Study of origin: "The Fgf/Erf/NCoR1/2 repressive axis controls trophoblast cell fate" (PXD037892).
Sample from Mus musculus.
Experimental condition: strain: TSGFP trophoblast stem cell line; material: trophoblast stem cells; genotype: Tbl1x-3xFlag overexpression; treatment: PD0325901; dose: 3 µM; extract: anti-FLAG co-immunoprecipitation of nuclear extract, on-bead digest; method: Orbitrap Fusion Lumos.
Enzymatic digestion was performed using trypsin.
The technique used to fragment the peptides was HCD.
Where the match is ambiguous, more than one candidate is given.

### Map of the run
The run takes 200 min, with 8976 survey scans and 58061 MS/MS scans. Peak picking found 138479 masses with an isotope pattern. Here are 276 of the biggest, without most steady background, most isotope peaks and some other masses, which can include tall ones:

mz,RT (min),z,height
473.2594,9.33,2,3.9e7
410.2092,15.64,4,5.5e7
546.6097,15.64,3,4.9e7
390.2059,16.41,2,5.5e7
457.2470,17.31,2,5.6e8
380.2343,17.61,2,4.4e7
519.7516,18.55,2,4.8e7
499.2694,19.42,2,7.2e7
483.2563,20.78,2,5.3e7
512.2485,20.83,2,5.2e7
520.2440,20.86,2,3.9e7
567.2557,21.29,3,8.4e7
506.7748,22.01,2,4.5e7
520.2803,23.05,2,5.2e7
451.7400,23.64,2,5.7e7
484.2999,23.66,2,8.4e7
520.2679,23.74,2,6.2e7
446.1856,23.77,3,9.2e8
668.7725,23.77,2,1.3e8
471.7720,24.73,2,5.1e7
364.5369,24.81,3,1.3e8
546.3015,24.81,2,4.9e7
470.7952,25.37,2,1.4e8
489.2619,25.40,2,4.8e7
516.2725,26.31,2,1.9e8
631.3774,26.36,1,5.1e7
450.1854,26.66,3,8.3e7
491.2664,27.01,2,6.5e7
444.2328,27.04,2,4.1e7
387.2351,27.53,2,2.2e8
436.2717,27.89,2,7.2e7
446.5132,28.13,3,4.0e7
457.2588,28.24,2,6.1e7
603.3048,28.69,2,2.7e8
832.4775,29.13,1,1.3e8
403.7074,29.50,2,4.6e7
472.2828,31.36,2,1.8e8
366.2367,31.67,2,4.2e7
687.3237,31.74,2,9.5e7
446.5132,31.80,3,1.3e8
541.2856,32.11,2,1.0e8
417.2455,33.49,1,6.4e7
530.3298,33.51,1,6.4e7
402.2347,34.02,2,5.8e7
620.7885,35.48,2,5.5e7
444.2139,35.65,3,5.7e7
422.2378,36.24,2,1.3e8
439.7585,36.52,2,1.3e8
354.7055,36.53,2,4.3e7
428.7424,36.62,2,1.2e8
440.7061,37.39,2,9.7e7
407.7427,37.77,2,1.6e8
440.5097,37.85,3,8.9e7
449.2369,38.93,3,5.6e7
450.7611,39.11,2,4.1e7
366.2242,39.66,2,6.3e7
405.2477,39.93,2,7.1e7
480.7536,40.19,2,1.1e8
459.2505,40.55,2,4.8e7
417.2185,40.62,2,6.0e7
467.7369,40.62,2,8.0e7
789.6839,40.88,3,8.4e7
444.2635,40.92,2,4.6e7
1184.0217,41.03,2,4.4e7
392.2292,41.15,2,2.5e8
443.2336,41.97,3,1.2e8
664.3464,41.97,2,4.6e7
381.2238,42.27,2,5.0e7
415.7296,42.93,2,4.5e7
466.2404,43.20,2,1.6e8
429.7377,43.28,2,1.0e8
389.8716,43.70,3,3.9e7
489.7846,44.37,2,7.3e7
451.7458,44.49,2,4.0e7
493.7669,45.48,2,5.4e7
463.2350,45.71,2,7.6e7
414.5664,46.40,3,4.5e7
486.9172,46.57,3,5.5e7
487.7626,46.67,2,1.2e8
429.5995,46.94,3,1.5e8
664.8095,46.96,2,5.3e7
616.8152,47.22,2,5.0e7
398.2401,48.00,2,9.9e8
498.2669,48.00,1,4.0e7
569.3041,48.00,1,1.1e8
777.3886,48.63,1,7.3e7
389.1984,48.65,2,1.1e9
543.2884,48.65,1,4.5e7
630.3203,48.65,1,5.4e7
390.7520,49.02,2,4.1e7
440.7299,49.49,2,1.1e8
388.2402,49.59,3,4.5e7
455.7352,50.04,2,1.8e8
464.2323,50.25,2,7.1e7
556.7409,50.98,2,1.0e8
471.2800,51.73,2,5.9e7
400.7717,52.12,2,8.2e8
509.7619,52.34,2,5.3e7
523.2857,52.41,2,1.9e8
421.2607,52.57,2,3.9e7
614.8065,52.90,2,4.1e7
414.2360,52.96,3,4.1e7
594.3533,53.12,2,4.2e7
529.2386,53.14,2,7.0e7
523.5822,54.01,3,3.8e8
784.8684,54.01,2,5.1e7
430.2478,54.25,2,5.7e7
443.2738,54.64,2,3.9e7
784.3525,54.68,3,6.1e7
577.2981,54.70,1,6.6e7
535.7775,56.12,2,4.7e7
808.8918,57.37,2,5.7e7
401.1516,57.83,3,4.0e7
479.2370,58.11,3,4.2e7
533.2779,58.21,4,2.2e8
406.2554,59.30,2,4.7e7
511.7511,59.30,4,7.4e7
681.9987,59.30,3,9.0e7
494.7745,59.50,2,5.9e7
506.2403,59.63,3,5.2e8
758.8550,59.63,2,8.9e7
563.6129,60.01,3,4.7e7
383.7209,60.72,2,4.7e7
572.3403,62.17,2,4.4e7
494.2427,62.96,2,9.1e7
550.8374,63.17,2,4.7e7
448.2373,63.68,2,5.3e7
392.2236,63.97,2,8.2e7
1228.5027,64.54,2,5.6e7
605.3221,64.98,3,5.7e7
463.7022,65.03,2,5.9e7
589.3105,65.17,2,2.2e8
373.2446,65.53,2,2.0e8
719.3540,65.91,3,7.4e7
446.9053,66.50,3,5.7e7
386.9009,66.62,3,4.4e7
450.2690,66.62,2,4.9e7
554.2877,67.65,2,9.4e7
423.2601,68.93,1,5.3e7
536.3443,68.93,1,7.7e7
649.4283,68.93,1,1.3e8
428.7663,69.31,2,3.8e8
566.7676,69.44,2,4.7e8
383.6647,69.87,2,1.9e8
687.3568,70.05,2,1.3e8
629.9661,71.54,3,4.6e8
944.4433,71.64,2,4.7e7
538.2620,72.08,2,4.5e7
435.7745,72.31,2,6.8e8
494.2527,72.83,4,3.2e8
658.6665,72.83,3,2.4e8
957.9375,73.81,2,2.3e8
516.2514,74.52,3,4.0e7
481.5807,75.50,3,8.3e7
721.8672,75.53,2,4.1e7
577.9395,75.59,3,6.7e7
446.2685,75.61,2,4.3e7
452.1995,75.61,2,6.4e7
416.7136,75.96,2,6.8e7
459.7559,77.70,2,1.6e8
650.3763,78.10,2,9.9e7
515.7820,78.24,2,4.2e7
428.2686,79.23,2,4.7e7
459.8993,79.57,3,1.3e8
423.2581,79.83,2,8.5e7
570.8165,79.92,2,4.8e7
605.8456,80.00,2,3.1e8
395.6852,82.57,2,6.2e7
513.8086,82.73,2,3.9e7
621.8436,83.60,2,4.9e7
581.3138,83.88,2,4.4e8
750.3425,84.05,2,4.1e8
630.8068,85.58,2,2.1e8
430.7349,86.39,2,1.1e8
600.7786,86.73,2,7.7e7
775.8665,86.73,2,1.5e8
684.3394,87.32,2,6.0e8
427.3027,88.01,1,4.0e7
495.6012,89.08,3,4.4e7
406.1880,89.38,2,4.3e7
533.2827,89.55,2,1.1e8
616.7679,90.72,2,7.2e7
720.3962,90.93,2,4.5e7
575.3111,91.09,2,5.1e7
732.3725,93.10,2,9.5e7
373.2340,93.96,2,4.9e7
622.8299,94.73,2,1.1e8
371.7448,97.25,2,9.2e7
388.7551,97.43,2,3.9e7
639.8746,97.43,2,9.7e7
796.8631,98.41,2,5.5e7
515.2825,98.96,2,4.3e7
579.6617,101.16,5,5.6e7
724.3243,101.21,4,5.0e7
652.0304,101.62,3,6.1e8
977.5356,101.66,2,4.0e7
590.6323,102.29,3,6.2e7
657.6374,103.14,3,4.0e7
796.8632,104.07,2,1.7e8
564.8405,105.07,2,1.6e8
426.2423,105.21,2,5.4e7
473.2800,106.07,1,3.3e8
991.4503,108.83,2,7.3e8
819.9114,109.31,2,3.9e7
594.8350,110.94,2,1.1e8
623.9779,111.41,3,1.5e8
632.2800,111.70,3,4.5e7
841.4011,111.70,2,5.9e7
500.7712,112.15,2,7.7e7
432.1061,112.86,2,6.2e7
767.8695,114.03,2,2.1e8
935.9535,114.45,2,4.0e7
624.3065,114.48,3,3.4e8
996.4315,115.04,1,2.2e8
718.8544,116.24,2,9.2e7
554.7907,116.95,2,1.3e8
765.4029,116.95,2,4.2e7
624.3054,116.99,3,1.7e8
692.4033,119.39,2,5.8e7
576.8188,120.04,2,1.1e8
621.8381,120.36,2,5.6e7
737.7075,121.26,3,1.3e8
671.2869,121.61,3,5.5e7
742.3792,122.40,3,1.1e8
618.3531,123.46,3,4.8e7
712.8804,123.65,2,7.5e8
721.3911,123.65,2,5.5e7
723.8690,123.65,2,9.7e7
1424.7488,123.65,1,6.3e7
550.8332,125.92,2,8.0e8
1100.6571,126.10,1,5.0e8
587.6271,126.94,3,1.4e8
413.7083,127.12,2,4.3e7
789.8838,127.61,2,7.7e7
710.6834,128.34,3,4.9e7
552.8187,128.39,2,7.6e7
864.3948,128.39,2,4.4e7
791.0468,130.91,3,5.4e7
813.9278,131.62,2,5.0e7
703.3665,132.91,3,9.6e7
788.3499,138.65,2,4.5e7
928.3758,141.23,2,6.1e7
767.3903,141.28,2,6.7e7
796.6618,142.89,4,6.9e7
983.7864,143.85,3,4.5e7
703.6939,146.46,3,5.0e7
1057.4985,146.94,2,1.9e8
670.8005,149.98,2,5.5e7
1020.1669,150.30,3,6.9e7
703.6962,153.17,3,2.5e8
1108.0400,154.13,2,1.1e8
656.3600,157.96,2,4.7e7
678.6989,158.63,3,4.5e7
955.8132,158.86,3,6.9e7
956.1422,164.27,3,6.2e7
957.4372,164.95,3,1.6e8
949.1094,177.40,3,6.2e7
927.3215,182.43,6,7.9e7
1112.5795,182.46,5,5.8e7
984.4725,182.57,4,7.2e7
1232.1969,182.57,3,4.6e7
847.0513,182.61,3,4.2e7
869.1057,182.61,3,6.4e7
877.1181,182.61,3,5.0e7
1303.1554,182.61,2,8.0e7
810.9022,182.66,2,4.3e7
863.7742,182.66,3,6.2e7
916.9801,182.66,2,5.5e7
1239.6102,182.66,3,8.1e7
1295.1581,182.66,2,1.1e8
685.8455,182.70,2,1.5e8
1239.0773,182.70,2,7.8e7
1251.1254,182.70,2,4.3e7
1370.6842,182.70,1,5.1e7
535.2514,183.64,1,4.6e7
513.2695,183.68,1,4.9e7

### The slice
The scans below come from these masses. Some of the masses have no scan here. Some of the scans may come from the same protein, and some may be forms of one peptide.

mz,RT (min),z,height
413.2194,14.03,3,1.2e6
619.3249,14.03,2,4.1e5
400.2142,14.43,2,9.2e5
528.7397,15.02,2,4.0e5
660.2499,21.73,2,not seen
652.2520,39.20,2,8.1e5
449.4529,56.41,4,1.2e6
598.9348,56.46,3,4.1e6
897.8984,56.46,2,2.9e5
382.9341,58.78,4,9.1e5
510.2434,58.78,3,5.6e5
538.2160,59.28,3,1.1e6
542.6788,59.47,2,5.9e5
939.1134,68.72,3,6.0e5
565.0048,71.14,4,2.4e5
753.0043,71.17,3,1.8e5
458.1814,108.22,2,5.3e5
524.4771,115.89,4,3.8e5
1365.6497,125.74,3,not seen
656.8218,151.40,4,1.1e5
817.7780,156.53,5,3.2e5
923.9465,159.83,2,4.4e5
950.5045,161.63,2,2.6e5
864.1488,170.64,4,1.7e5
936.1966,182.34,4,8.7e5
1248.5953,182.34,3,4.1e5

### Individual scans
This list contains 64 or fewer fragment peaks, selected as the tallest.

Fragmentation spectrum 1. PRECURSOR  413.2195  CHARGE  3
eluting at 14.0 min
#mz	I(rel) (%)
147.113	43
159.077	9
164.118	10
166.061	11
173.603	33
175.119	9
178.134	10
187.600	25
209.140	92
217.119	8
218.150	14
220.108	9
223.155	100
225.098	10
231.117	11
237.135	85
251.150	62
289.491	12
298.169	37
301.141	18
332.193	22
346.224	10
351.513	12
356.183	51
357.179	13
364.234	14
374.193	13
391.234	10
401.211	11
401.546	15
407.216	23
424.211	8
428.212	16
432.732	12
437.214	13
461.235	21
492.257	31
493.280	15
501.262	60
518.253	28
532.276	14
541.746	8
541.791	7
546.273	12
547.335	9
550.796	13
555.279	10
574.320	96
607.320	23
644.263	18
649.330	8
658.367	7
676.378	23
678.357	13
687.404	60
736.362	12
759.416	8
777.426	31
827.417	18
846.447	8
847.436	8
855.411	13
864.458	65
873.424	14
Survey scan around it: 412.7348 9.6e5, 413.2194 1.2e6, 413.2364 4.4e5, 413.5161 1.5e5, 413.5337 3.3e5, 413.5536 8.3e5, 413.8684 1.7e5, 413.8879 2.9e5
Peaks accounted for: y1 (147.11); y3 (391.23); y4 (547.34); y5 (676.38); y6 (777.43); y7 (864.46); y7++ (432.73); y8++ (501.26); y9++ (550.80); b2 (237.14); b3 (374.19); b3++ (187.60); b4++ (231.12); b7++ (424.21); b9++ (546.27); y5-H2O (658.37); y6-H2O (759.42); y7-H2O (846.45); y7-NH3 (847.44); y8-H2O++ (492.26); y9-H2O++ (541.79); b3-H2O (356.18); a2 (209.14); prec-H2O+++ (407.22); int. HS (225.10)
Candidates, best first:
1. HVHSTERPFK, probability 0.99
Protein: Vascular endothelial zinc finger 1 (Vezf1, Q9Z162)
Further peaks fit a co-eluting peptide: HIIENAK (2+), giving y2 (218.15); b2 (251.15); y3 (332.19); b3 (364.23); y4 (461.24); b4 (493.28); y5 (574.32); b5 (607.32); b6 (678.36); y6 (687.40)

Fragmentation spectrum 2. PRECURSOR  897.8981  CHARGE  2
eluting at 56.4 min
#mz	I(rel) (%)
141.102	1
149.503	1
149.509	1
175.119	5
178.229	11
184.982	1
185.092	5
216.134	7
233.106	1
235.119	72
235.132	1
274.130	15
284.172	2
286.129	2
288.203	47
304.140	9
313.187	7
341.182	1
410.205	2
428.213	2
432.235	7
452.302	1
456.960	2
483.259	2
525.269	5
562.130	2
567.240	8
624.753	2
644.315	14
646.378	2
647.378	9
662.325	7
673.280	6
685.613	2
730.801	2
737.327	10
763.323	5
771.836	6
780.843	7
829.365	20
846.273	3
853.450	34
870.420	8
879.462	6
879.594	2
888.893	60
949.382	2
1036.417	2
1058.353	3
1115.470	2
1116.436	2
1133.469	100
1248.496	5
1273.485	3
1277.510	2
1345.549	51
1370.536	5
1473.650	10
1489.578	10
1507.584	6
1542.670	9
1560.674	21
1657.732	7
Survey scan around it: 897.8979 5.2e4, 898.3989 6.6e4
Peaks accounted for: y1 (175.12); y2 (288.20); y6 (763.32); y8 (949.38); y9 (1036.42); y10 (1133.47); y10++ (567.24); y11 (1248.50); y11++ (624.75); y12 (1345.55); y12++ (673.28); y13 (1473.65); y13++ (737.33); y14 (1560.67); y14++ (780.84); y15 (1657.73); y15++ (829.37); b2 (235.12); b6 (662.33); b14 (1507.58); y4-NH3 (483.26); y10-H2O (1115.47); y10-NH3 (1116.44); y14-H2O (1542.67); y14-H2O++ (771.84); b3-H2O (304.14); b4-H2O (432.24); b6-H2O (644.32); b12-H2O (1277.51); b14-H2O (1489.58); prec-H2O++ (888.89); int. PS (185.09); int. SK (216.13); int. PSK (313.19); int. KPD (341.18); int. SKPD (428.21); int. PSKPD (525.27)
Candidates, best first:
1. HPSKPDPSGEC(+45.99)NPDLR, probability 0.99
Protein: Histone-binding protein RBBP4 (Rbbp4, Q60972)

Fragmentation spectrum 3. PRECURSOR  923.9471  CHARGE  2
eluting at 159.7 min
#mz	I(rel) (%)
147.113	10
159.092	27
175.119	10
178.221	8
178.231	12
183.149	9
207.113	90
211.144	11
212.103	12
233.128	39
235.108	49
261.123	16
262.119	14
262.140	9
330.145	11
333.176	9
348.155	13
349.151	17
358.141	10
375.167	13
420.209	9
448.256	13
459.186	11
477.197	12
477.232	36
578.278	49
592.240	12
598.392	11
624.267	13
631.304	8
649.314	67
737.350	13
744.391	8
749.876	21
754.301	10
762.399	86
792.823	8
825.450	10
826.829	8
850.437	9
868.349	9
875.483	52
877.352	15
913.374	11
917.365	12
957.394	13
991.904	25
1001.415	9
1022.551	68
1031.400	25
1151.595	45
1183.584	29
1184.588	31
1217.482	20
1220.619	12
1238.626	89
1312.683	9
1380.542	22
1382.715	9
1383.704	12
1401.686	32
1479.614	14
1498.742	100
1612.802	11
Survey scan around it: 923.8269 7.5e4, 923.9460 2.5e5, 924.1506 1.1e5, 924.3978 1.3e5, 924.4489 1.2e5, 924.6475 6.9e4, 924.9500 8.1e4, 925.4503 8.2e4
Peaks accounted for: y1 (147.11); y2 (262.14); y3 (333.18); y4 (420.21); y5 (477.23); y6 (578.28); y7 (649.31); y8 (762.40); y9 (875.48); y10 (1022.55); y11 (1151.60); y12 (1238.63); y13 (1401.69); y14 (1498.74); y14++ (749.88); b2 (235.11); b3 (349.15); y7-H2O (631.30); y8-H2O (744.39); y12-H2O (1220.62); b5-NH3 (592.24); a2 (207.11); int. NP (212.10); int. PY-CO (233.13); int. PY (261.12); int. FN (262.12); int. PYS-H2O (330.15); int. PYS (348.16); int. NPY (375.17); int. PYSE (477.20); int. PYSEF (624.27); int. PYSEFI (737.35)
Candidates, best first:
1. SFNPYSEFILATGSADK, probability 0.99
Protein: Histone-binding protein RBBP4 (Rbbp4, Q60972) (or a close relative)

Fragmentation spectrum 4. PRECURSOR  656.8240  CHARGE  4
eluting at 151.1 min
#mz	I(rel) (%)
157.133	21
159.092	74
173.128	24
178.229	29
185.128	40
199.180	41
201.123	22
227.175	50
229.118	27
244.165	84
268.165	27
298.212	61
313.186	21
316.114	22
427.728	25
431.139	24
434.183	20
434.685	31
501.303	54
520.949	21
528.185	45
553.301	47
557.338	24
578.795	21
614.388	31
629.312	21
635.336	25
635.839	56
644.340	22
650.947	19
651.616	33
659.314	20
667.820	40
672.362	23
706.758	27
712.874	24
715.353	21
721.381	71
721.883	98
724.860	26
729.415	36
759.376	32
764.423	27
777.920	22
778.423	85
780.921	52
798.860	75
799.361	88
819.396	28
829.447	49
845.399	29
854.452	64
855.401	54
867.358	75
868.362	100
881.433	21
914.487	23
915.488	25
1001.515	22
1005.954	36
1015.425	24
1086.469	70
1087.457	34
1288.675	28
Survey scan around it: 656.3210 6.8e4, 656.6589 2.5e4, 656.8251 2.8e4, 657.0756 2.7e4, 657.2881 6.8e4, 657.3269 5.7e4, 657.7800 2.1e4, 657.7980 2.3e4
Peaks accounted for: y2 (244.17); y5 (501.30); y6 (614.39); y7 (729.42); y8 (915.49); b2 (201.12); b13++ (667.82); b15++ (798.86); b16++ (855.40); b18++ (1005.95); b14-H2O++ (715.35); a2 (173.13); int. AVP (268.17); immonium W (159.09); b15++ iso1 (799.36)
Candidates, best first:
1. LSGHLLSASDDHTIC(+45.99)LWDISAVPK, probability 0.90
Protein: Histone-binding protein RBBP4 (Rbbp4, Q60972)

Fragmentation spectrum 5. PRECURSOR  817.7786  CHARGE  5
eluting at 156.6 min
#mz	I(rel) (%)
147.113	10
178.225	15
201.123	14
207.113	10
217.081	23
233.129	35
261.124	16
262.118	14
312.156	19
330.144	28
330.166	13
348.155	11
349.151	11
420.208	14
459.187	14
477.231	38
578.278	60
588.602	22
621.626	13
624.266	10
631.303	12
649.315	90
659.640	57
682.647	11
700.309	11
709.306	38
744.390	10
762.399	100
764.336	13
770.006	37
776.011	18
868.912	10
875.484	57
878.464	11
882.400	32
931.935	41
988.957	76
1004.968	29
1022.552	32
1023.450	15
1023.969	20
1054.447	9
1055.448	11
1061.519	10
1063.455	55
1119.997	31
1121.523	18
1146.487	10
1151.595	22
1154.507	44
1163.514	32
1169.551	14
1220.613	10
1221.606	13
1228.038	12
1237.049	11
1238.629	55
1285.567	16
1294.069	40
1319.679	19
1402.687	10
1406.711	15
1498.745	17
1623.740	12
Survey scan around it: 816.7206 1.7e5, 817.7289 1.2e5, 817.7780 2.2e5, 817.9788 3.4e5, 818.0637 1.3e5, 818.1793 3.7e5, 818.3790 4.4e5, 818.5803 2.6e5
Against scan 3, the neutral mass is about 2237.98 Da heavier. Recurring here: scan 3's y6, y7, y8, y9, y10, y11, y12 and y14.
Peaks accounted for: y1 (147.11); y4 (420.21); y5 (477.23); y6 (578.28); y7 (649.32); y8 (762.40); y9 (875.48); y10 (1022.55); y11 (1151.60); y12 (1238.63); y14 (1498.75); b17++ (882.40); b17+++ (588.60); b18++ (931.94); b18+++ (621.63); b19++ (988.96); b19+++ (659.64); b20++ (1063.46); b20+++ (709.31); b21++ (1120.00); b22++ (1163.51); b22+++ (776.01); b23++ (1237.05); b24++ (1294.07); y7-H2O (631.30); y8-H2O (744.39); y12-H2O (1220.61); y12-NH3 (1221.61); b10-NH3 (1023.45); b20-H2O++ (1054.45); b22-H2O++ (1154.51); b23-H2O++ (1228.04); b24-NH3++ (1285.57); int. LS (201.12); int. SE (217.08); int. PY-CO (233.13); int. PY (261.12); int. FN (262.12); int. PYS-H2O (330.14); int. PYS (348.16); int. SFN (349.15); int. PYSEF (624.27)
Candidates, best first:
1. SNNTSKPSHSVDAHTAEVNC(+45.99)LSFNPYSEFILATGSADK, probability 0.90
Protein: Histone-binding protein RBBP4 (Rbbp4, Q60972)

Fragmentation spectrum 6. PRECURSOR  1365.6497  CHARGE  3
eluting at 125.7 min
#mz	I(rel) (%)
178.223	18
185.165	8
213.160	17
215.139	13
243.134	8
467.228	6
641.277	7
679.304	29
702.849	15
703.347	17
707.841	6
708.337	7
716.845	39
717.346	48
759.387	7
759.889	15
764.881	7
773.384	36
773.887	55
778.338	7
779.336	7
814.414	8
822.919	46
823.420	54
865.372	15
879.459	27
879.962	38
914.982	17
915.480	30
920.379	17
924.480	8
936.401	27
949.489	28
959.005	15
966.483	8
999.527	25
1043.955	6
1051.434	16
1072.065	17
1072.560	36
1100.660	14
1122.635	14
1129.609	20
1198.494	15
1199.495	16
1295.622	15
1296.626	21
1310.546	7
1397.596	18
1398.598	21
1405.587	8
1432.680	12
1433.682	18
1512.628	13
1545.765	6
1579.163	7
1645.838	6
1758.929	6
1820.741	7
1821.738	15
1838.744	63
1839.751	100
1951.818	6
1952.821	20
Peaks accounted for: y5 (641.28); y6 (778.34); y7 (865.37); y8 (936.40); y9 (1051.43); y10 (1198.49); y12 (1397.60); y13 (1512.63); y16 (1838.74); y17 (1951.82); b2 (213.16); b9 (924.48); b12 (1295.62); b13 (1432.68); b13++ (716.85); b14 (1545.77); b14++ (773.38); b15++ (822.92); b16++ (879.46); b17++ (914.98); b20++ (1072.07); y16-H2O (1820.74); y16-NH3 (1821.74); b13-H2O++ (707.84); b13-NH3++ (708.34); b14-NH3++ (764.88); b15-NH3++ (814.41); b18-H2O++ (949.49); b19-NH3++ (999.53); a2 (185.17); b13++ iso1 (717.35); b14++ iso1 (773.89); y6 iso1 (779.34); b15++ iso1 (823.42); b16++ iso1 (879.96); b17++ iso1 (915.48); b20++ iso1 (1072.56); y10 iso1 (1199.50); b12 iso1 (1296.63); y12 iso1 (1398.60); b13 iso1 (1433.68); y16 iso1 (1839.75); y17 iso1 (1952.82)
Candidates, best first:
1. LVLGTHTSDEQNHLVIASVQLPNDDAQFDASHYDSEK selected as M+1, probability 0.70
2. LVLGTHTSDEQNHLVIASVQLPN(+0.98)DDAQFDASHYDSEK, probability 0.10
Protein: Histone-binding protein RBBP4 (Rbbp4, Q60972), if the peptide is right

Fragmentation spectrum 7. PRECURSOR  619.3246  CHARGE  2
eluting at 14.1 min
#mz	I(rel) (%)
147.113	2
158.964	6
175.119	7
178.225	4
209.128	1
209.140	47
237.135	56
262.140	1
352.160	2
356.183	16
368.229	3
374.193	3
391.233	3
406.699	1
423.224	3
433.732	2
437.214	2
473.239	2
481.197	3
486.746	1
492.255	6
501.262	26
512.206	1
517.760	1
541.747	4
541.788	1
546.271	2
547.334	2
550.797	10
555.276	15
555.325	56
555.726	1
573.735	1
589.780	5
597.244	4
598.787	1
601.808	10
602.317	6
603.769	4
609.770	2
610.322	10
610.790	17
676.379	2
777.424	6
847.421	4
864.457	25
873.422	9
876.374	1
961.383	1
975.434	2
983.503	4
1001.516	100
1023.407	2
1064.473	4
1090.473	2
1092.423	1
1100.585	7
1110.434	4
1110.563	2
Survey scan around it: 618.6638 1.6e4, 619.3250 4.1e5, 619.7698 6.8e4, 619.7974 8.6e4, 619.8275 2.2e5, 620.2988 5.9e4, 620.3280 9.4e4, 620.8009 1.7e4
The same neutral mass as scan 1, at another charge and at about the same time. Recurring here: that scan's y1, y3, y4, y5, y6, y7, y8++ and y9++.
Peaks accounted for: y1 (147.11); y3 (391.23); y4 (547.33); y5 (676.38); y6 (777.42); y7 (864.46); y8 (1001.52); y8++ (501.26); y9 (1100.59); y9++ (550.80); b2 (237.14); b3 (374.19); b7 (847.42); b9++ (546.27); y8-H2O (983.50); y8-H2O++ (492.26); y9-H2O++ (541.79); b3-H2O (356.18); a2 (209.14); prec-H2O++ (610.32)
Candidates, best first:
1. HVHSTERPFK, probability 0.99
Protein: Vascular endothelial zinc finger 1 (Vezf1, Q9Z162)
Further peaks fit a co-eluting peptide: KSTQETHC(+45.99)MK (2+), giving b8 (961.38); y8 (1023.41); b9 (1092.42); y9 (1110.43)

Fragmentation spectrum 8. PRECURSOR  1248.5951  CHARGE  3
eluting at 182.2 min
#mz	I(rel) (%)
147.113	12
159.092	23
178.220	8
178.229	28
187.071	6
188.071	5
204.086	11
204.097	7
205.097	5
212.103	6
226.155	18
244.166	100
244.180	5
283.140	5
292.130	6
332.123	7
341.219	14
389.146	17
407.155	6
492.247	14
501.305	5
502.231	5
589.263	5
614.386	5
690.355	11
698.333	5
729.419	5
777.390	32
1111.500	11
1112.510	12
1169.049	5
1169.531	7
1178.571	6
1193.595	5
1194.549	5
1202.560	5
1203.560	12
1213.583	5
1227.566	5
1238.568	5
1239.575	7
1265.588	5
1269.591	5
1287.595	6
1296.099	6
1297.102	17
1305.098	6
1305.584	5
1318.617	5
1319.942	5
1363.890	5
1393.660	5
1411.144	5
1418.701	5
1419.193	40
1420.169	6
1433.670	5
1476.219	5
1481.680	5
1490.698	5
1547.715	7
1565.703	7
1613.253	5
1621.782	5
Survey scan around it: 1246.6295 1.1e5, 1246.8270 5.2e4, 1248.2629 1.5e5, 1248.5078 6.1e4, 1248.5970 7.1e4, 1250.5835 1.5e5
Peaks accounted for: y1 (147.11); y2 (244.17); y5 (501.31); y6 (614.39); y7 (729.42); y22++ (1213.58); y26++ (1419.19); y27++ (1476.22); b2 (187.07); b4 (407.16); b12 (1318.62); b28++ (1565.70); y2-H2O (226.16); b3-H2O (332.12); b4-H2O (389.15); b5-H2O (502.23); b6-H2O (589.26); b29-H2O++ (1613.25); int. NP (212.10); immonium W (159.09)
Candidates, best first:
1. EGYGLSWNPNLSGHLLSASDDHTIC(+47.98)LWDISAVPK, probability 0.30
Protein: Histone-binding protein RBBP4 (Rbbp4, Q60972), if the peptide is right

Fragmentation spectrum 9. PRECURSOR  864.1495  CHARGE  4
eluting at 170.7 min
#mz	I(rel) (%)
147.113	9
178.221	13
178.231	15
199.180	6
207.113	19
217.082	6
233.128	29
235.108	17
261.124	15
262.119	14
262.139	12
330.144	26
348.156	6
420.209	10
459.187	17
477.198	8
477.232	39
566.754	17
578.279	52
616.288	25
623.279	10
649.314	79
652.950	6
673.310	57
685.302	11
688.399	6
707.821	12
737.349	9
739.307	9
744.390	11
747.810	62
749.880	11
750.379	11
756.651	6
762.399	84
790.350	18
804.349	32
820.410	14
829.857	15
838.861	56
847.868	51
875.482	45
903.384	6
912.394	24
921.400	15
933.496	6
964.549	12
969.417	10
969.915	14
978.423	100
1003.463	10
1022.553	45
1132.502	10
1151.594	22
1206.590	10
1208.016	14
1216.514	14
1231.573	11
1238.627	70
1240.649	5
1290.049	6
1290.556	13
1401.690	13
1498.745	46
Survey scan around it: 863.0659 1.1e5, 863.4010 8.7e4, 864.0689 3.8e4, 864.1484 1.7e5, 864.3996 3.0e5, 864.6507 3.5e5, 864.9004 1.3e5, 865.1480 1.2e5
Compared with scan 5, the neutral mass is about 631.29 Da lighter. Shared peaks include that scan's y6, y7, y8, y9, y10, y11, y12 and y14. Moved by the same mass, divided by the ion's charge: scan 5's b17++ to 566.75 (b11++ here), b18++ to 616.29 (b12++ here), b19++ to 673.31 (b13++ here), b20++ to 747.81 (b14++ here), b21++ to 804.35 (b15++ here).
Peaks accounted for: y1 (147.11); y2 (262.14); y4 (420.21); y5 (477.23); y6 (578.28); y7 (649.31); y8 (762.40); y9 (875.48); y10 (1022.55); y11 (1151.59); y12 (1238.63); y13 (1401.69); y14 (1498.75); y14++ (749.88); b6 (623.28); b10 (1003.46); b11 (1132.50); b11++ (566.75); b12 (1231.57); b12++ (616.29); b13++ (673.31); b14++ (747.81); b15++ (804.35); b16++ (847.87); b17++ (921.40); b18++ (978.42); b22++ (1216.51); b23++ (1290.05); y8-H2O (744.39); b16-H2O++ (838.86); b17-H2O++ (912.39); b18-H2O++ (969.42); b18-NH3++ (969.92); b22-NH3++ (1208.02); int. SF-CO (207.11); int. SE (217.08); int. PY-CO (233.13); int. SF (235.11); int. PY (261.12); int. FN (262.12); int. PYS-H2O (330.14); int. PYS (348.16); int. PYSE (477.20); int. PYSEFI (737.35); y14++ iso1 (750.38); b23++ iso1 (1290.56)
Candidates, best first:
1. PSHSVDAHTAEVNC(+45.99)LSFNPYSEFILATGSADK, probability 0.99
Protein: Histone-binding protein RBBP4 (Rbbp4, Q60972)

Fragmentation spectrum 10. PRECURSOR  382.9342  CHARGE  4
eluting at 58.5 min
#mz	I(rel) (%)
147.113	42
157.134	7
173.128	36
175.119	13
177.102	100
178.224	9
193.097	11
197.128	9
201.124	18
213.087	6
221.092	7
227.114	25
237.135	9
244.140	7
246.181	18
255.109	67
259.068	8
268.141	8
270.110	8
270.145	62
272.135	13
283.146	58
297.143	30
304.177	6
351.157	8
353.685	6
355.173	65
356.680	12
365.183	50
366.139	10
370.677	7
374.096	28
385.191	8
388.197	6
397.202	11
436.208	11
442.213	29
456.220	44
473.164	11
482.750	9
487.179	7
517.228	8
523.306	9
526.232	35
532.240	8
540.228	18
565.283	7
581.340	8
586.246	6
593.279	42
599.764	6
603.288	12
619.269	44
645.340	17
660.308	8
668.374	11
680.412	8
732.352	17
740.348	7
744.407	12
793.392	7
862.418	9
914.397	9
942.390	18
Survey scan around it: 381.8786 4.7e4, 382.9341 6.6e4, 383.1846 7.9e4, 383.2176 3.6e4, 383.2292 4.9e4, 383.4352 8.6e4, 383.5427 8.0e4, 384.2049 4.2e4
Peaks accounted for: y1 (147.11); y2 (246.18); y4 (532.24); y5 (619.27); y6 (732.35); y11+++ (442.21); b6 (660.31); a2 (177.10); int. SC(+45.99)H (374.10); int. SRPD (456.22); int. SC(+45.99)HV (473.16); int. HLSC(+45.99) (487.18)
Candidates, best first:
1. GFSRPDHLSC(+45.99)HVK, probability 0.99
Protein: Vascular endothelial zinc finger 1 (Vezf1, Q9Z162)

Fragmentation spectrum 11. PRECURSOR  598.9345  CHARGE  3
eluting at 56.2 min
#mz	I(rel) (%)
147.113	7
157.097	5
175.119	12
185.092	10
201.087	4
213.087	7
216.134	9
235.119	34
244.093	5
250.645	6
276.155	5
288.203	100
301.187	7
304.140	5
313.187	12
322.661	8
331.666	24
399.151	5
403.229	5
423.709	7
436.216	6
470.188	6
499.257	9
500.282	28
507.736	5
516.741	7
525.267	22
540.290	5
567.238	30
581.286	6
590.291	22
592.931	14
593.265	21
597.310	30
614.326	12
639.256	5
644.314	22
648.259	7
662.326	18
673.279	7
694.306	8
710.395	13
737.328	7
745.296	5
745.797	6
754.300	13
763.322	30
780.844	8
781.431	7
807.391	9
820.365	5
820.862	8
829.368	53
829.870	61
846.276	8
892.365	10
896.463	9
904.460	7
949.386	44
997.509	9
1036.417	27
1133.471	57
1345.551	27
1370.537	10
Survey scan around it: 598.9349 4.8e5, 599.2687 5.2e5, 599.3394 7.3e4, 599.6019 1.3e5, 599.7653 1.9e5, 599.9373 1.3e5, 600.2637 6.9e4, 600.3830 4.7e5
The same neutral mass as scan 2, at another charge and at about the same time. Shared peaks include that scan's y9, y10, y10++, y12, y12++, y13++, y14++ and y15++.
Peaks accounted for: y1 (175.12); y2 (288.20); y3 (403.23); y4 (500.28); y4++ (250.65); y5 (614.33); y6 (763.32); y7 (892.37); y8 (949.39); y9 (1036.42); y10 (1133.47); y10++ (567.24); y12 (1345.55); y12++ (673.28); y13++ (737.33); y14++ (780.84); y15++ (829.37); b2 (235.12); b6 (662.33); b6++ (331.67); b8++ (423.71); b10++ (516.74); b12++ (648.26); b14++ (754.30); y15-H2O++ (820.37); y15-NH3++ (820.86); b3-H2O (304.14); b6-H2O (644.31); b6-H2O++ (322.66); b10-H2O++ (507.74); b12-H2O++ (639.26); b14-H2O++ (745.30); prec-H2O+++ (592.93); prec-NH3+++ (593.27); int. PS-CO (157.10); int. PS (185.09); int. PD (213.09); int. SK (216.13); int. PSK (313.19); int. PSKPD (525.27); b14-H2O++ iso1 (745.80); y15++ iso1 (829.87)
Candidates, best first:
1. HPSKPDPSGEC(+45.99)NPDLR, probability 0.99
Protein: Histone-binding protein RBBP4 (Rbbp4, Q60972)

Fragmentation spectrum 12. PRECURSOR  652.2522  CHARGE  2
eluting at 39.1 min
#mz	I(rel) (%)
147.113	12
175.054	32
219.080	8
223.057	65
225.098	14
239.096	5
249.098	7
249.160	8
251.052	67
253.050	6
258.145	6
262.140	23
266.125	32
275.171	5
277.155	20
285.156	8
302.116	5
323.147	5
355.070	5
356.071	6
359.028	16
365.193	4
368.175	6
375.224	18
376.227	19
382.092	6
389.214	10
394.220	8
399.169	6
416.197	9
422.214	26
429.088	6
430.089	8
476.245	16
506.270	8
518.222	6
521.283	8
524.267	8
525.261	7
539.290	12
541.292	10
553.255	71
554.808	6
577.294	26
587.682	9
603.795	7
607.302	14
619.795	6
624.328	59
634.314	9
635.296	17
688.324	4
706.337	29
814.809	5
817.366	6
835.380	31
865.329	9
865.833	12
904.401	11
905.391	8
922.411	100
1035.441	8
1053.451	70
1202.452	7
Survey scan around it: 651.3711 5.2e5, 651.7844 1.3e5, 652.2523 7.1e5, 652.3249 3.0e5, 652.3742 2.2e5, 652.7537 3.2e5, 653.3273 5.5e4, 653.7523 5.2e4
Peaks accounted for: y1 (147.11); y2 (275.17); y3 (389.21); y4 (476.25); y5 (577.29); y6 (706.34); y7 (835.38); y8 (922.41); y9 (1053.45); y10 (1202.45); b2 (251.05); b3 (382.09); y2-NH3 (258.15); y6-H2O (688.32); y7-H2O (817.37); y8-H2O (904.40); y8-NH3 (905.39); y9-H2O (1035.44); y9-H2O++ (518.22); a2 (223.06); int. MS (219.08)
Candidates, best first:
1. TC(+45.99)MSEETSNQK, probability 0.99
Protein: Vascular endothelial zinc finger 1 (Vezf1, Q9Z162)

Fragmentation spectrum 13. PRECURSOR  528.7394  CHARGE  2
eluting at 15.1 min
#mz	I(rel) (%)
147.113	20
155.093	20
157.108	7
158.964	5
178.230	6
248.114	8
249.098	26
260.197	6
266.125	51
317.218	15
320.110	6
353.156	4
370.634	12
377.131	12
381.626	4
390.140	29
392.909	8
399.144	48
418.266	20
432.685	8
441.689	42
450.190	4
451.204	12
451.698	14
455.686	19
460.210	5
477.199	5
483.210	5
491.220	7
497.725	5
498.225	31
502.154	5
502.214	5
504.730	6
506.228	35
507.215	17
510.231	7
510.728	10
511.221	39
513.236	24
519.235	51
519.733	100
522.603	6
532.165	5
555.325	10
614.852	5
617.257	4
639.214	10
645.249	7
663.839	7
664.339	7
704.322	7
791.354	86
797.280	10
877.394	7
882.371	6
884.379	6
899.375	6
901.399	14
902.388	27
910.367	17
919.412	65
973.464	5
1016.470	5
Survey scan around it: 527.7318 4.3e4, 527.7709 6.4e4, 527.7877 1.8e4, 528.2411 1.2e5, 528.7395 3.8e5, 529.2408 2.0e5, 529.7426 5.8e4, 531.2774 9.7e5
Peaks accounted for: y1 (147.11); y2 (260.20); y3 (317.22); y4 (418.27); y5 (555.33); y6 (704.32); y7 (791.35); y8 (919.41); y8++ (460.21); b2 (266.13); b3 (353.16); b4 (502.15); b5 (639.21); b5++ (320.11); b6++ (370.63); b7 (797.28); b7++ (399.14); b8 (910.37); b8++ (455.69); y8-H2O (901.40); y8-NH3 (902.39); y8-H2O++ (451.20); y8-NH3++ (451.70); b2-H2O (248.11); b2-NH3 (249.10); b7-H2O++ (390.14); a8 (882.37); prec-H2O++ (519.73)
Candidates, best first:
1. HQSC(+45.99)HTGIK, probability 0.99
Protein: Vascular endothelial zinc finger 1 (Vezf1, Q9Z162)

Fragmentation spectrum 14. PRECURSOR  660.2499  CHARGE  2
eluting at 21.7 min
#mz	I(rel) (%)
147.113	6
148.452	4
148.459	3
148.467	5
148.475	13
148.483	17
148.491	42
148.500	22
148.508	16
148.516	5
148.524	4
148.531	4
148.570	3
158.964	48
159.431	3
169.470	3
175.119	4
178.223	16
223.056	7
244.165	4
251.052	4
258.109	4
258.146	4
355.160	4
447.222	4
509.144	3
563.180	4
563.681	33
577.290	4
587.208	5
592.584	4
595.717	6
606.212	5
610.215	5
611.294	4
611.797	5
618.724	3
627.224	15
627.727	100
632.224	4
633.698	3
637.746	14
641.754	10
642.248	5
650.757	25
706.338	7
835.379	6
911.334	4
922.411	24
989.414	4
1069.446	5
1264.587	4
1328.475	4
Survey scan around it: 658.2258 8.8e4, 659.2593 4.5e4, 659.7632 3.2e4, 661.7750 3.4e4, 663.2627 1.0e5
Against scan 12, this peptide measures about 16.00 Da heavier. Recurring here: scan 12's b2, y1, y5, y6, y7 and y8. Moved by the same mass: scan 12's y9 to 1069.45.
Peaks accounted for: y1 (147.11); y5 (577.29); y6 (706.34); y7 (835.38); y8 (922.41); y9 (1069.45); b2 (251.05); y2-NH3 (258.15); a2 (223.06)
Candidates, best first:
1. TC(+45.99)M(+15.99)SEETSNQK, probability 0.90
Protein: Vascular endothelial zinc finger 1 (Vezf1, Q9Z162)

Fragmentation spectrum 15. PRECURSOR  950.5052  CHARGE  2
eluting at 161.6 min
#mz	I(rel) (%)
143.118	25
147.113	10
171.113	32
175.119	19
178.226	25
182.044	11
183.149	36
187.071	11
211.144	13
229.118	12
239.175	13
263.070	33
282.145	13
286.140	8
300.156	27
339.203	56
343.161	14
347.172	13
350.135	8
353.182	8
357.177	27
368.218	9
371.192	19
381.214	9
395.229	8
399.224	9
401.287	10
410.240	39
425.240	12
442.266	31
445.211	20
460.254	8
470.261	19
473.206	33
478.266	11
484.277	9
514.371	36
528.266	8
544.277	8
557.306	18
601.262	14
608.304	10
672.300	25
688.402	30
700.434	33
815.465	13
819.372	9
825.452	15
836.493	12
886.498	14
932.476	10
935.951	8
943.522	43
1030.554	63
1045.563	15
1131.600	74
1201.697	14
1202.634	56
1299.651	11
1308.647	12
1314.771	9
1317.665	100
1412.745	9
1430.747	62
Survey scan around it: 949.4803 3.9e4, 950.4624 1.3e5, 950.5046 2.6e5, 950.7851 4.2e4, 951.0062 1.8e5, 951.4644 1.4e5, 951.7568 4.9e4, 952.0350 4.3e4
Peaks accounted for: y1 (175.12); y3 (401.29); y4 (514.37); y6 (700.43); y7 (815.47); y8 (886.50); y9 (943.52); y10 (1030.55); y11 (1131.60); y12 (1202.63); y13 (1317.67); y14 (1430.75); b2 (171.11); b3 (300.16); b4 (357.18); b5 (470.26); y13-H2O (1299.65); y14-H2O (1412.75); b3-H2O (282.15); a2 (143.12); a5 (442.27); int. EG (187.07); int. VE (229.12); int. VEG (286.14); int. VEGL (399.22)
Candidates, best first:
1. AVEGLLDATSGADADLLLR, probability 0.99
Protein: CCR4-NOT transcription complex subunit 1 (Cnot1, Q6ZQ08)

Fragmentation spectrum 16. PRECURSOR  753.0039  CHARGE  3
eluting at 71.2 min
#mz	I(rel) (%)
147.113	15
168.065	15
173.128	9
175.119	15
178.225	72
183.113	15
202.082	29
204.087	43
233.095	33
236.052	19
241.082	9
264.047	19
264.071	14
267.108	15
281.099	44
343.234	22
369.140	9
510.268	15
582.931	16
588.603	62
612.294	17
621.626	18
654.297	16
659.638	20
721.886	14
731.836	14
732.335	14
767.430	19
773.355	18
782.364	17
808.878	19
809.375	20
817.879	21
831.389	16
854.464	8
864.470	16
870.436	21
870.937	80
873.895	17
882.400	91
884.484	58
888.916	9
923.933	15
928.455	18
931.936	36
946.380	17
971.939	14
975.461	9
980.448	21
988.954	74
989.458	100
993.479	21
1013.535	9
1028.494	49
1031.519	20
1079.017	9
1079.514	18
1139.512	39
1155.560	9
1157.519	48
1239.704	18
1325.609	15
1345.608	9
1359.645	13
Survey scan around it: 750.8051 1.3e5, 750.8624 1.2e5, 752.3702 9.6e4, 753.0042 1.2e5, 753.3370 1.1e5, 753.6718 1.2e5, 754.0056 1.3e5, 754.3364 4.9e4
Compared with scan 5, the neutral mass is about 1827.87 Da lighter. Recurring here: that scan's b17++, b18++ and b19++.
Peaks accounted for: y2 (281.10); b2 (202.08); b13 (1325.61); b14++ (731.84); b15++ (782.36); b16++ (817.88); b17++ (882.40); b18++ (931.94); b19++ (988.95); b13-H2O++ (654.30); b15-H2O++ (773.36); b16-H2O++ (808.88); b17-NH3++ (873.90); b19-NH3++ (980.45); b14++ iso1 (732.34); b16-H2O++ iso1 (809.38); b19++ iso1 (989.46)
Candidates, best first:
1. SNNTSKPSHSVDAHTAEVNC(+45.99)L, probability 0.90
Protein: Histone-binding protein RBBP4 (Rbbp4, Q60972)

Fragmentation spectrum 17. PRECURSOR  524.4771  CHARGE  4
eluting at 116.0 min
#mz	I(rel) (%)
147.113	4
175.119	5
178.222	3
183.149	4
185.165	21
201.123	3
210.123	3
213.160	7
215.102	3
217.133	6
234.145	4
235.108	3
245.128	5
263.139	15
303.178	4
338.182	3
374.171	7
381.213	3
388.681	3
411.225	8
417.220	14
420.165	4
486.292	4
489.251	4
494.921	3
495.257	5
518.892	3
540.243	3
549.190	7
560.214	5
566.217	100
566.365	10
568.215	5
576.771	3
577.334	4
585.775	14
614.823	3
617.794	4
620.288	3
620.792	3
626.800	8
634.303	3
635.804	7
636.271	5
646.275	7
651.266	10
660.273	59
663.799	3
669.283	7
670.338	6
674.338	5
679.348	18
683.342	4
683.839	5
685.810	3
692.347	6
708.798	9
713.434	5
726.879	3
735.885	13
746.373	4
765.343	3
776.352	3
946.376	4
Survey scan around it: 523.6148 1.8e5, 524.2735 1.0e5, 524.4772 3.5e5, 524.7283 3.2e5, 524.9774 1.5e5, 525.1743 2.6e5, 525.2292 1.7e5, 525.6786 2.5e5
Peaks accounted for: y1 (175.12); y2 (303.18); y3 (417.22); y4 (566.22); y6 (776.35); y6++ (388.68); b2 (201.12); b3 (338.18); b5 (540.24); b6 (669.28); b10++ (585.78); b11++ (660.27); b12++ (708.80); b13++ (765.34); y4-NH3 (549.19); b10-H2O++ (576.77); int. PF-CO (217.13); int. PF (245.13); int. PFE (374.17)
Candidates, best first:
1. LSHSDEKPFEC(+45.99)PIC(+45.99)NQR, probability 0.99
Protein: Vascular endothelial zinc finger 1 (Vezf1, Q9Z162)

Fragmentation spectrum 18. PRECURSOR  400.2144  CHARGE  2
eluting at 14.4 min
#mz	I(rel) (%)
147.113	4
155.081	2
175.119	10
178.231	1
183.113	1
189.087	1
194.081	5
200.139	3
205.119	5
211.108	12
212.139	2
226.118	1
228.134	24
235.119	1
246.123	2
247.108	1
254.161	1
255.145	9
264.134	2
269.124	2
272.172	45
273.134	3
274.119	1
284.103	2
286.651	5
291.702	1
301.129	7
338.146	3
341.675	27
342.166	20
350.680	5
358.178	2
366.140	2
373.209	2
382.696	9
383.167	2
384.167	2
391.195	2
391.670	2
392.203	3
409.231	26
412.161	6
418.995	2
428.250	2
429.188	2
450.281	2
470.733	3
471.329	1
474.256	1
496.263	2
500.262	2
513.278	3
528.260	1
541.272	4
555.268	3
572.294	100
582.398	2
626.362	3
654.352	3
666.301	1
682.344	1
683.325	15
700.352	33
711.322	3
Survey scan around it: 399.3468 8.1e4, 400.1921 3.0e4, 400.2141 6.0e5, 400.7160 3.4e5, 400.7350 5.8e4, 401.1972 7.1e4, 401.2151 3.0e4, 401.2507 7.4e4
Peaks accounted for: -
Candidates, best first: unassigned

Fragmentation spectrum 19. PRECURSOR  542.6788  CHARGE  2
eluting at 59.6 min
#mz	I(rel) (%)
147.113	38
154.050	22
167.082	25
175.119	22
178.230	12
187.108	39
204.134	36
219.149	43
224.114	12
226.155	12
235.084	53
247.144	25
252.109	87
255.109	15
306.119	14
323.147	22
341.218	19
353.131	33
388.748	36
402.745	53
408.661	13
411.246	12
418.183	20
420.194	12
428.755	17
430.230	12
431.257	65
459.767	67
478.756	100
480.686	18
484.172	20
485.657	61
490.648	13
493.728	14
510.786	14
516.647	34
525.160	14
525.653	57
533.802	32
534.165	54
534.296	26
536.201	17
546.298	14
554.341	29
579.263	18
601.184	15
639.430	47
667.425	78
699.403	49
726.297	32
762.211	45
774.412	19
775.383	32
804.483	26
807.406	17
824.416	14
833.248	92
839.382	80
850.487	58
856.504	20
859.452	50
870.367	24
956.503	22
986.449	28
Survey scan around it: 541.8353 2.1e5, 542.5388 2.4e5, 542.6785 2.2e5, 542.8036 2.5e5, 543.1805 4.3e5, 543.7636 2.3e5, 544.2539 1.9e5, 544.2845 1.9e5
Peaks accounted for: y1 (147.11); y2 (204.13); y3 (353.13); y4 (484.17); y6 (762.21); y7 (833.25); y8++ (485.66); b2 (252.11); b3 (323.15); b5 (601.18); y2-NH3 (187.11); b2-NH3 (235.08); b3-NH3 (306.12); a2 (224.11); prec-NH3++ (534.17)
Candidates, best first:
1. NHAC(+45.99)EMC(+45.99)GK, probability 0.99
Protein: Vascular endothelial zinc finger 1 (Vezf1, Q9Z162)

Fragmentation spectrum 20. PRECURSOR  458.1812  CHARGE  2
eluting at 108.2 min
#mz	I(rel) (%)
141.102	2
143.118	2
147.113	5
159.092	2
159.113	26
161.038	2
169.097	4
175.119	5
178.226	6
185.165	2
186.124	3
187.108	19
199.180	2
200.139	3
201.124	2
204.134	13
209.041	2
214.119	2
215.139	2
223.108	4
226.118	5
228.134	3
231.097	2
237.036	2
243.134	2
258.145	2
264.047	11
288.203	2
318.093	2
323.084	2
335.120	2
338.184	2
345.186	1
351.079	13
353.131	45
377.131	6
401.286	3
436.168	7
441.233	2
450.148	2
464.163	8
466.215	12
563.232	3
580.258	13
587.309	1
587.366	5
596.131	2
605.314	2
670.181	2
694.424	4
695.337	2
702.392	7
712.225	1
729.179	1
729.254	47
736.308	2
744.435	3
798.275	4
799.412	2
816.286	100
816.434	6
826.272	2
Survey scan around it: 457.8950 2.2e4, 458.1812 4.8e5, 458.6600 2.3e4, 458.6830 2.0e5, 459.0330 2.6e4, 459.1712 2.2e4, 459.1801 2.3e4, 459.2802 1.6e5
Peaks accounted for: y1 (147.11); y2 (204.13); y3 (353.13); y4 (466.22); y5 (580.26); y6 (729.25); y7 (816.29); b2 (187.11); b4 (450.15); b5 (563.23); b6 (712.23); y2-H2O (186.12); y3-H2O (335.12); y7-H2O (798.28); b2-H2O (169.10); b3-H2O (318.09); a2 (159.11); int. NI-CO (200.14); int. SC(+45.99)-CO (209.04); int. NI (228.13); int. SC(+45.99) (237.04); int. C(+45.99)N (264.05); int. SC(+45.99)N (351.08); int. C(+45.99)NI (377.13); int. SC(+45.99)NI (464.16)
Candidates, best first:
1. VSC(+45.99)NIC(+45.99)GK, probability 0.99
Protein: Vascular endothelial zinc finger 1 (Vezf1, Q9Z162)

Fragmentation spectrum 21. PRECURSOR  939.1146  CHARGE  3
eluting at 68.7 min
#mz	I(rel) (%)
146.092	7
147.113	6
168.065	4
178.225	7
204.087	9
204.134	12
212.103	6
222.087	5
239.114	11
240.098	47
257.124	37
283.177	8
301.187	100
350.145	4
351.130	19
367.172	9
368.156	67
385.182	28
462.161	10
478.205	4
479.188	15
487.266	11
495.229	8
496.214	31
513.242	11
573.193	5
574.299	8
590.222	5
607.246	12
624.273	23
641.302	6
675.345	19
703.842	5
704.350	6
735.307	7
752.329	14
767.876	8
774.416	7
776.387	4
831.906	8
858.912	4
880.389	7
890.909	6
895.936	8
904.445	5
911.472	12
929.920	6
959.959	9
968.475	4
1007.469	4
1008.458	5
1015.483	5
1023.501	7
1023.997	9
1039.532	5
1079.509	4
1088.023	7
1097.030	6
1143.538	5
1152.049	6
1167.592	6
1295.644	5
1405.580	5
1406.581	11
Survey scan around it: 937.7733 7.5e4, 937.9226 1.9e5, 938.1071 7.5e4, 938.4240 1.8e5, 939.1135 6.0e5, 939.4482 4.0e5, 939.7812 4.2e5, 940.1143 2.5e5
Peaks accounted for: y1 (147.11); y2 (204.13); y3 (301.19); y4 (487.27); y5 (574.30); y6 (675.35); y7 (774.42); y8 (911.47); y9 (1039.53); y10 (1167.59); y11 (1295.64); y13++ (776.39); y15++ (904.45); y16++ (968.48); b2 (240.10); b3 (368.16); b4 (496.21); b5 (624.27); b6 (752.33); b7 (880.39); b8 (1008.46); y3-H2O (283.18); y12-NH3++ (703.84); y13-NH3++ (767.88); y14-NH3++ (831.91); y15-NH3++ (895.94); y16-NH3++ (959.96); y17-H2O++ (1023.50); y17-NH3++ (1024.00); y18-NH3++ (1088.02); y19-NH3++ (1152.05); b2-H2O (222.09); b3-H2O (350.15); b3-NH3 (351.13); b4-H2O (478.21); b4-NH3 (479.19); b5-NH3 (607.25); b6-NH3 (735.31); a2 (212.10); int. QQ (257.12); int. QQQ (385.18); int. QQQQ (513.24); y12-NH3++ iso1 (704.35)
Candidates, best first:
1. (-17.03)-QQQQQQQQQQQQQQQHVTSWPGK, probability 0.99
Protein: Vascular endothelial zinc finger 1 (Vezf1, Q9Z162)

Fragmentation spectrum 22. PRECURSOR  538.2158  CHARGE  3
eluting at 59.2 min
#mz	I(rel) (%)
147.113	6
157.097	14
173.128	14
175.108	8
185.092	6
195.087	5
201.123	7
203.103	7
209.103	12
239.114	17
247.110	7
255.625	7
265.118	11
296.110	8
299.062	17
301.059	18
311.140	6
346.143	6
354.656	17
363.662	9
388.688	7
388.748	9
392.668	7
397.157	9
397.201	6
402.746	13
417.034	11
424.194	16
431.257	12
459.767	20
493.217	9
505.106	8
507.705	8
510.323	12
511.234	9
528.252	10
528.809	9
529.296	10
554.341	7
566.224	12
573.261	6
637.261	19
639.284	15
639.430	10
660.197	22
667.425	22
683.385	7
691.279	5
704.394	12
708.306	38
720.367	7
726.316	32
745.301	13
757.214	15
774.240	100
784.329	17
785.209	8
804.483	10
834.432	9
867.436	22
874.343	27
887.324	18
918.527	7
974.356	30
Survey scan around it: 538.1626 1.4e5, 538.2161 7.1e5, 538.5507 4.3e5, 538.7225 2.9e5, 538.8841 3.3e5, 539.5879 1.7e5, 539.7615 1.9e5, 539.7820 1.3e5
Peaks accounted for: y1 (147.11); y2 (296.11); y3 (397.16); y5 (660.20); y6 (774.24); y7 (887.32); y8 (974.36); b2 (239.11); b4 (424.19); b6 (639.28); b7 (726.32); b7++ (363.66); y6-NH3 (757.21); b5-H2O (493.22); b5-H2O++ (247.11); b6-H2O++ (311.14); b7-H2O (708.31); b7-H2O++ (354.66); int. SI-CO (173.13); int. HG (195.09); int. SI (201.12)
Candidates, best first:
1. THGQSQSINC(+45.99)NTC(+45.99)K, probability 0.99
Protein: Vascular endothelial zinc finger 1 (Vezf1, Q9Z162)

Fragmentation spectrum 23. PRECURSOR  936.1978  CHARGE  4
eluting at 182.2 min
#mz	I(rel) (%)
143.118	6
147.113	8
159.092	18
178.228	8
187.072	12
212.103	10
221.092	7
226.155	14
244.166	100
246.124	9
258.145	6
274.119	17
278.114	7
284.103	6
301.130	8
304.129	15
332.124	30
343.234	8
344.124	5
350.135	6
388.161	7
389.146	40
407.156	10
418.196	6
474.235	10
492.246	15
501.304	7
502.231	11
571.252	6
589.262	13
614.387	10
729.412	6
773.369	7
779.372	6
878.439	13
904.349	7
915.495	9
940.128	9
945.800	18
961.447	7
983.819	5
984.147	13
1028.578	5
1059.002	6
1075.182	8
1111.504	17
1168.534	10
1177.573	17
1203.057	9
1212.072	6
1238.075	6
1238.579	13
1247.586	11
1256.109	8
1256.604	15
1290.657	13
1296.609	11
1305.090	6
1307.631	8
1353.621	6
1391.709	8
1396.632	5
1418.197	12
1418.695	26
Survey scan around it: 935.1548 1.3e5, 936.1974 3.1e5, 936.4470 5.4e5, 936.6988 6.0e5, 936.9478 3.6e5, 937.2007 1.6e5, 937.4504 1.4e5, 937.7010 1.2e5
Relative to scan 4, this peptide measures about 1117.50 Da heavier. Shared peaks include scan 4's y2, y5, y6, y7 and y8.
Peaks accounted for: y1 (147.11); y2 (244.17); y3 (343.23); y5 (501.30); y6 (614.39); y7 (729.41); y8 (915.50); y9 (1028.58); y10 (1177.57); y11 (1290.66); y12 (1391.71); y19++ (1059.00); y23++ (1256.11); y26++ (1418.20); y26+++ (945.80); y27+++ (983.82); b2 (187.07); b3 (350.14); b4 (407.16); y2-H2O (226.16); y23-NH3++ (1247.59); b3-H2O (332.12); b4-H2O (389.15); b5-H2O (502.23); b6-H2O (589.26); int. NP (212.10); int. GY (221.09); int. SW-CO (246.12); int. GLS (258.15); int. SW (274.12); int. GYG (278.11); int. WN (301.13); int. SWN (388.16); immonium W (159.09); y27+++ iso1 (984.15); y23++ iso1 (1256.60); y26++ iso1 (1418.70)
Candidates, best first:
1. EGYGLSWNPNLSGHLLSASDDHTIC(+45.99)LWDISAVPK, probability 0.99
Protein: Histone-binding protein RBBP4 (Rbbp4, Q60972)

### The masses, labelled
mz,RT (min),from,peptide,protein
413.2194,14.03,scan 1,HVHSTERPFK,Vezf1
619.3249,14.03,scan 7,HVHSTERPFK,Vezf1
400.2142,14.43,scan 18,unknown,-
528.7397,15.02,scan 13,HQSC(+45.99)HTGIK,Vezf1
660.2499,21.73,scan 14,TC(+45.99)M(+15.99)SEETSNQK,Vezf1
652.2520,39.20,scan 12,TC(+45.99)MSEETSNQK,Vezf1
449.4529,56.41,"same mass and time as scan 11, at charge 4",HPSKPDPSGEC(+45.99)NPDLR,Rbbp4
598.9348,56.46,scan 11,HPSKPDPSGEC(+45.99)NPDLR,Rbbp4
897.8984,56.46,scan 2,HPSKPDPSGEC(+45.99)NPDLR,Rbbp4
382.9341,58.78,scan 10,GFSRPDHLSC(+45.99)HVK,Vezf1
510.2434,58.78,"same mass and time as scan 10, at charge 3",GFSRPDHLSC(+45.99)HVK,Vezf1
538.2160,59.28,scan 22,THGQSQSINC(+45.99)NTC(+45.99)K,Vezf1
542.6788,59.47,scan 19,NHAC(+45.99)EMC(+45.99)GK,Vezf1
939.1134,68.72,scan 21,(-17.03)-QQQQQQQQQQQQQQQHVTSWPGK,Vezf1
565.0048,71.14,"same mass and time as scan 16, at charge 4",SNNTSKPSHSVDAHTAEVNC(+45.99)L,Rbbp4
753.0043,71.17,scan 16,SNNTSKPSHSVDAHTAEVNC(+45.99)L,Rbbp4
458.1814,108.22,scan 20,VSC(+45.99)NIC(+45.99)GK,Vezf1
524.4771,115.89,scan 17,LSHSDEKPFEC(+45.99)PIC(+45.99)NQR,Vezf1
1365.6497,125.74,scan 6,LVLGTHTSDEQNHLVIASVQLPNDDAQFDASHYDSEK selected as M+1 (uncertain),"Rbbp4, if the peptide is right"
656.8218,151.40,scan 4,LSGHLLSASDDHTIC(+45.99)LWDISAVPK,Rbbp4
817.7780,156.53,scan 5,SNNTSKPSHSVDAHTAEVNC(+45.99)LSFNPYSEFILATGSADK,Rbbp4
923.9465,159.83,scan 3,SFNPYSEFILATGSADK,Rbbp4 (or a close relative)
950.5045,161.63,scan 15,AVEGLLDATSGADADLLLR,Cnot1
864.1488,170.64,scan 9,PSHSVDAHTAEVNC(+45.99)LSFNPYSEFILATGSADK,Rbbp4
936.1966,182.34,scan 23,EGYGLSWNPNLSGHLLSASDDHTIC(+45.99)LWDISAVPK,Rbbp4
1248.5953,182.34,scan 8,EGYGLSWNPNLSGHLLSASDDHTIC(+47.98)LWDISAVPK (only a guess),"Rbbp4, if the peptide is right"

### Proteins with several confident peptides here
- Scans 1, 7, 10, 12, 13, 14, 17, 19, 20, 21 and 22: 9 peptides of Vascular endothelial zinc finger 1 (Vezf1, Q9Z162). These scans cover residues 92-100, 173-181, 194-210, 240-262, 287-294, 307-320 and 326-359 of its 518 residues.
- Scans 2, 3, 4, 5, 9, 11, 16 and 23: 7 peptides of Histone-binding protein RBBP4 (Rbbp4, Q60972). These scans cover residues 157-172, 179-212 and 259-296 of its 425 residues. 1 of the peptides could also come from a close relative. Scans 6 and 8 may belong here too.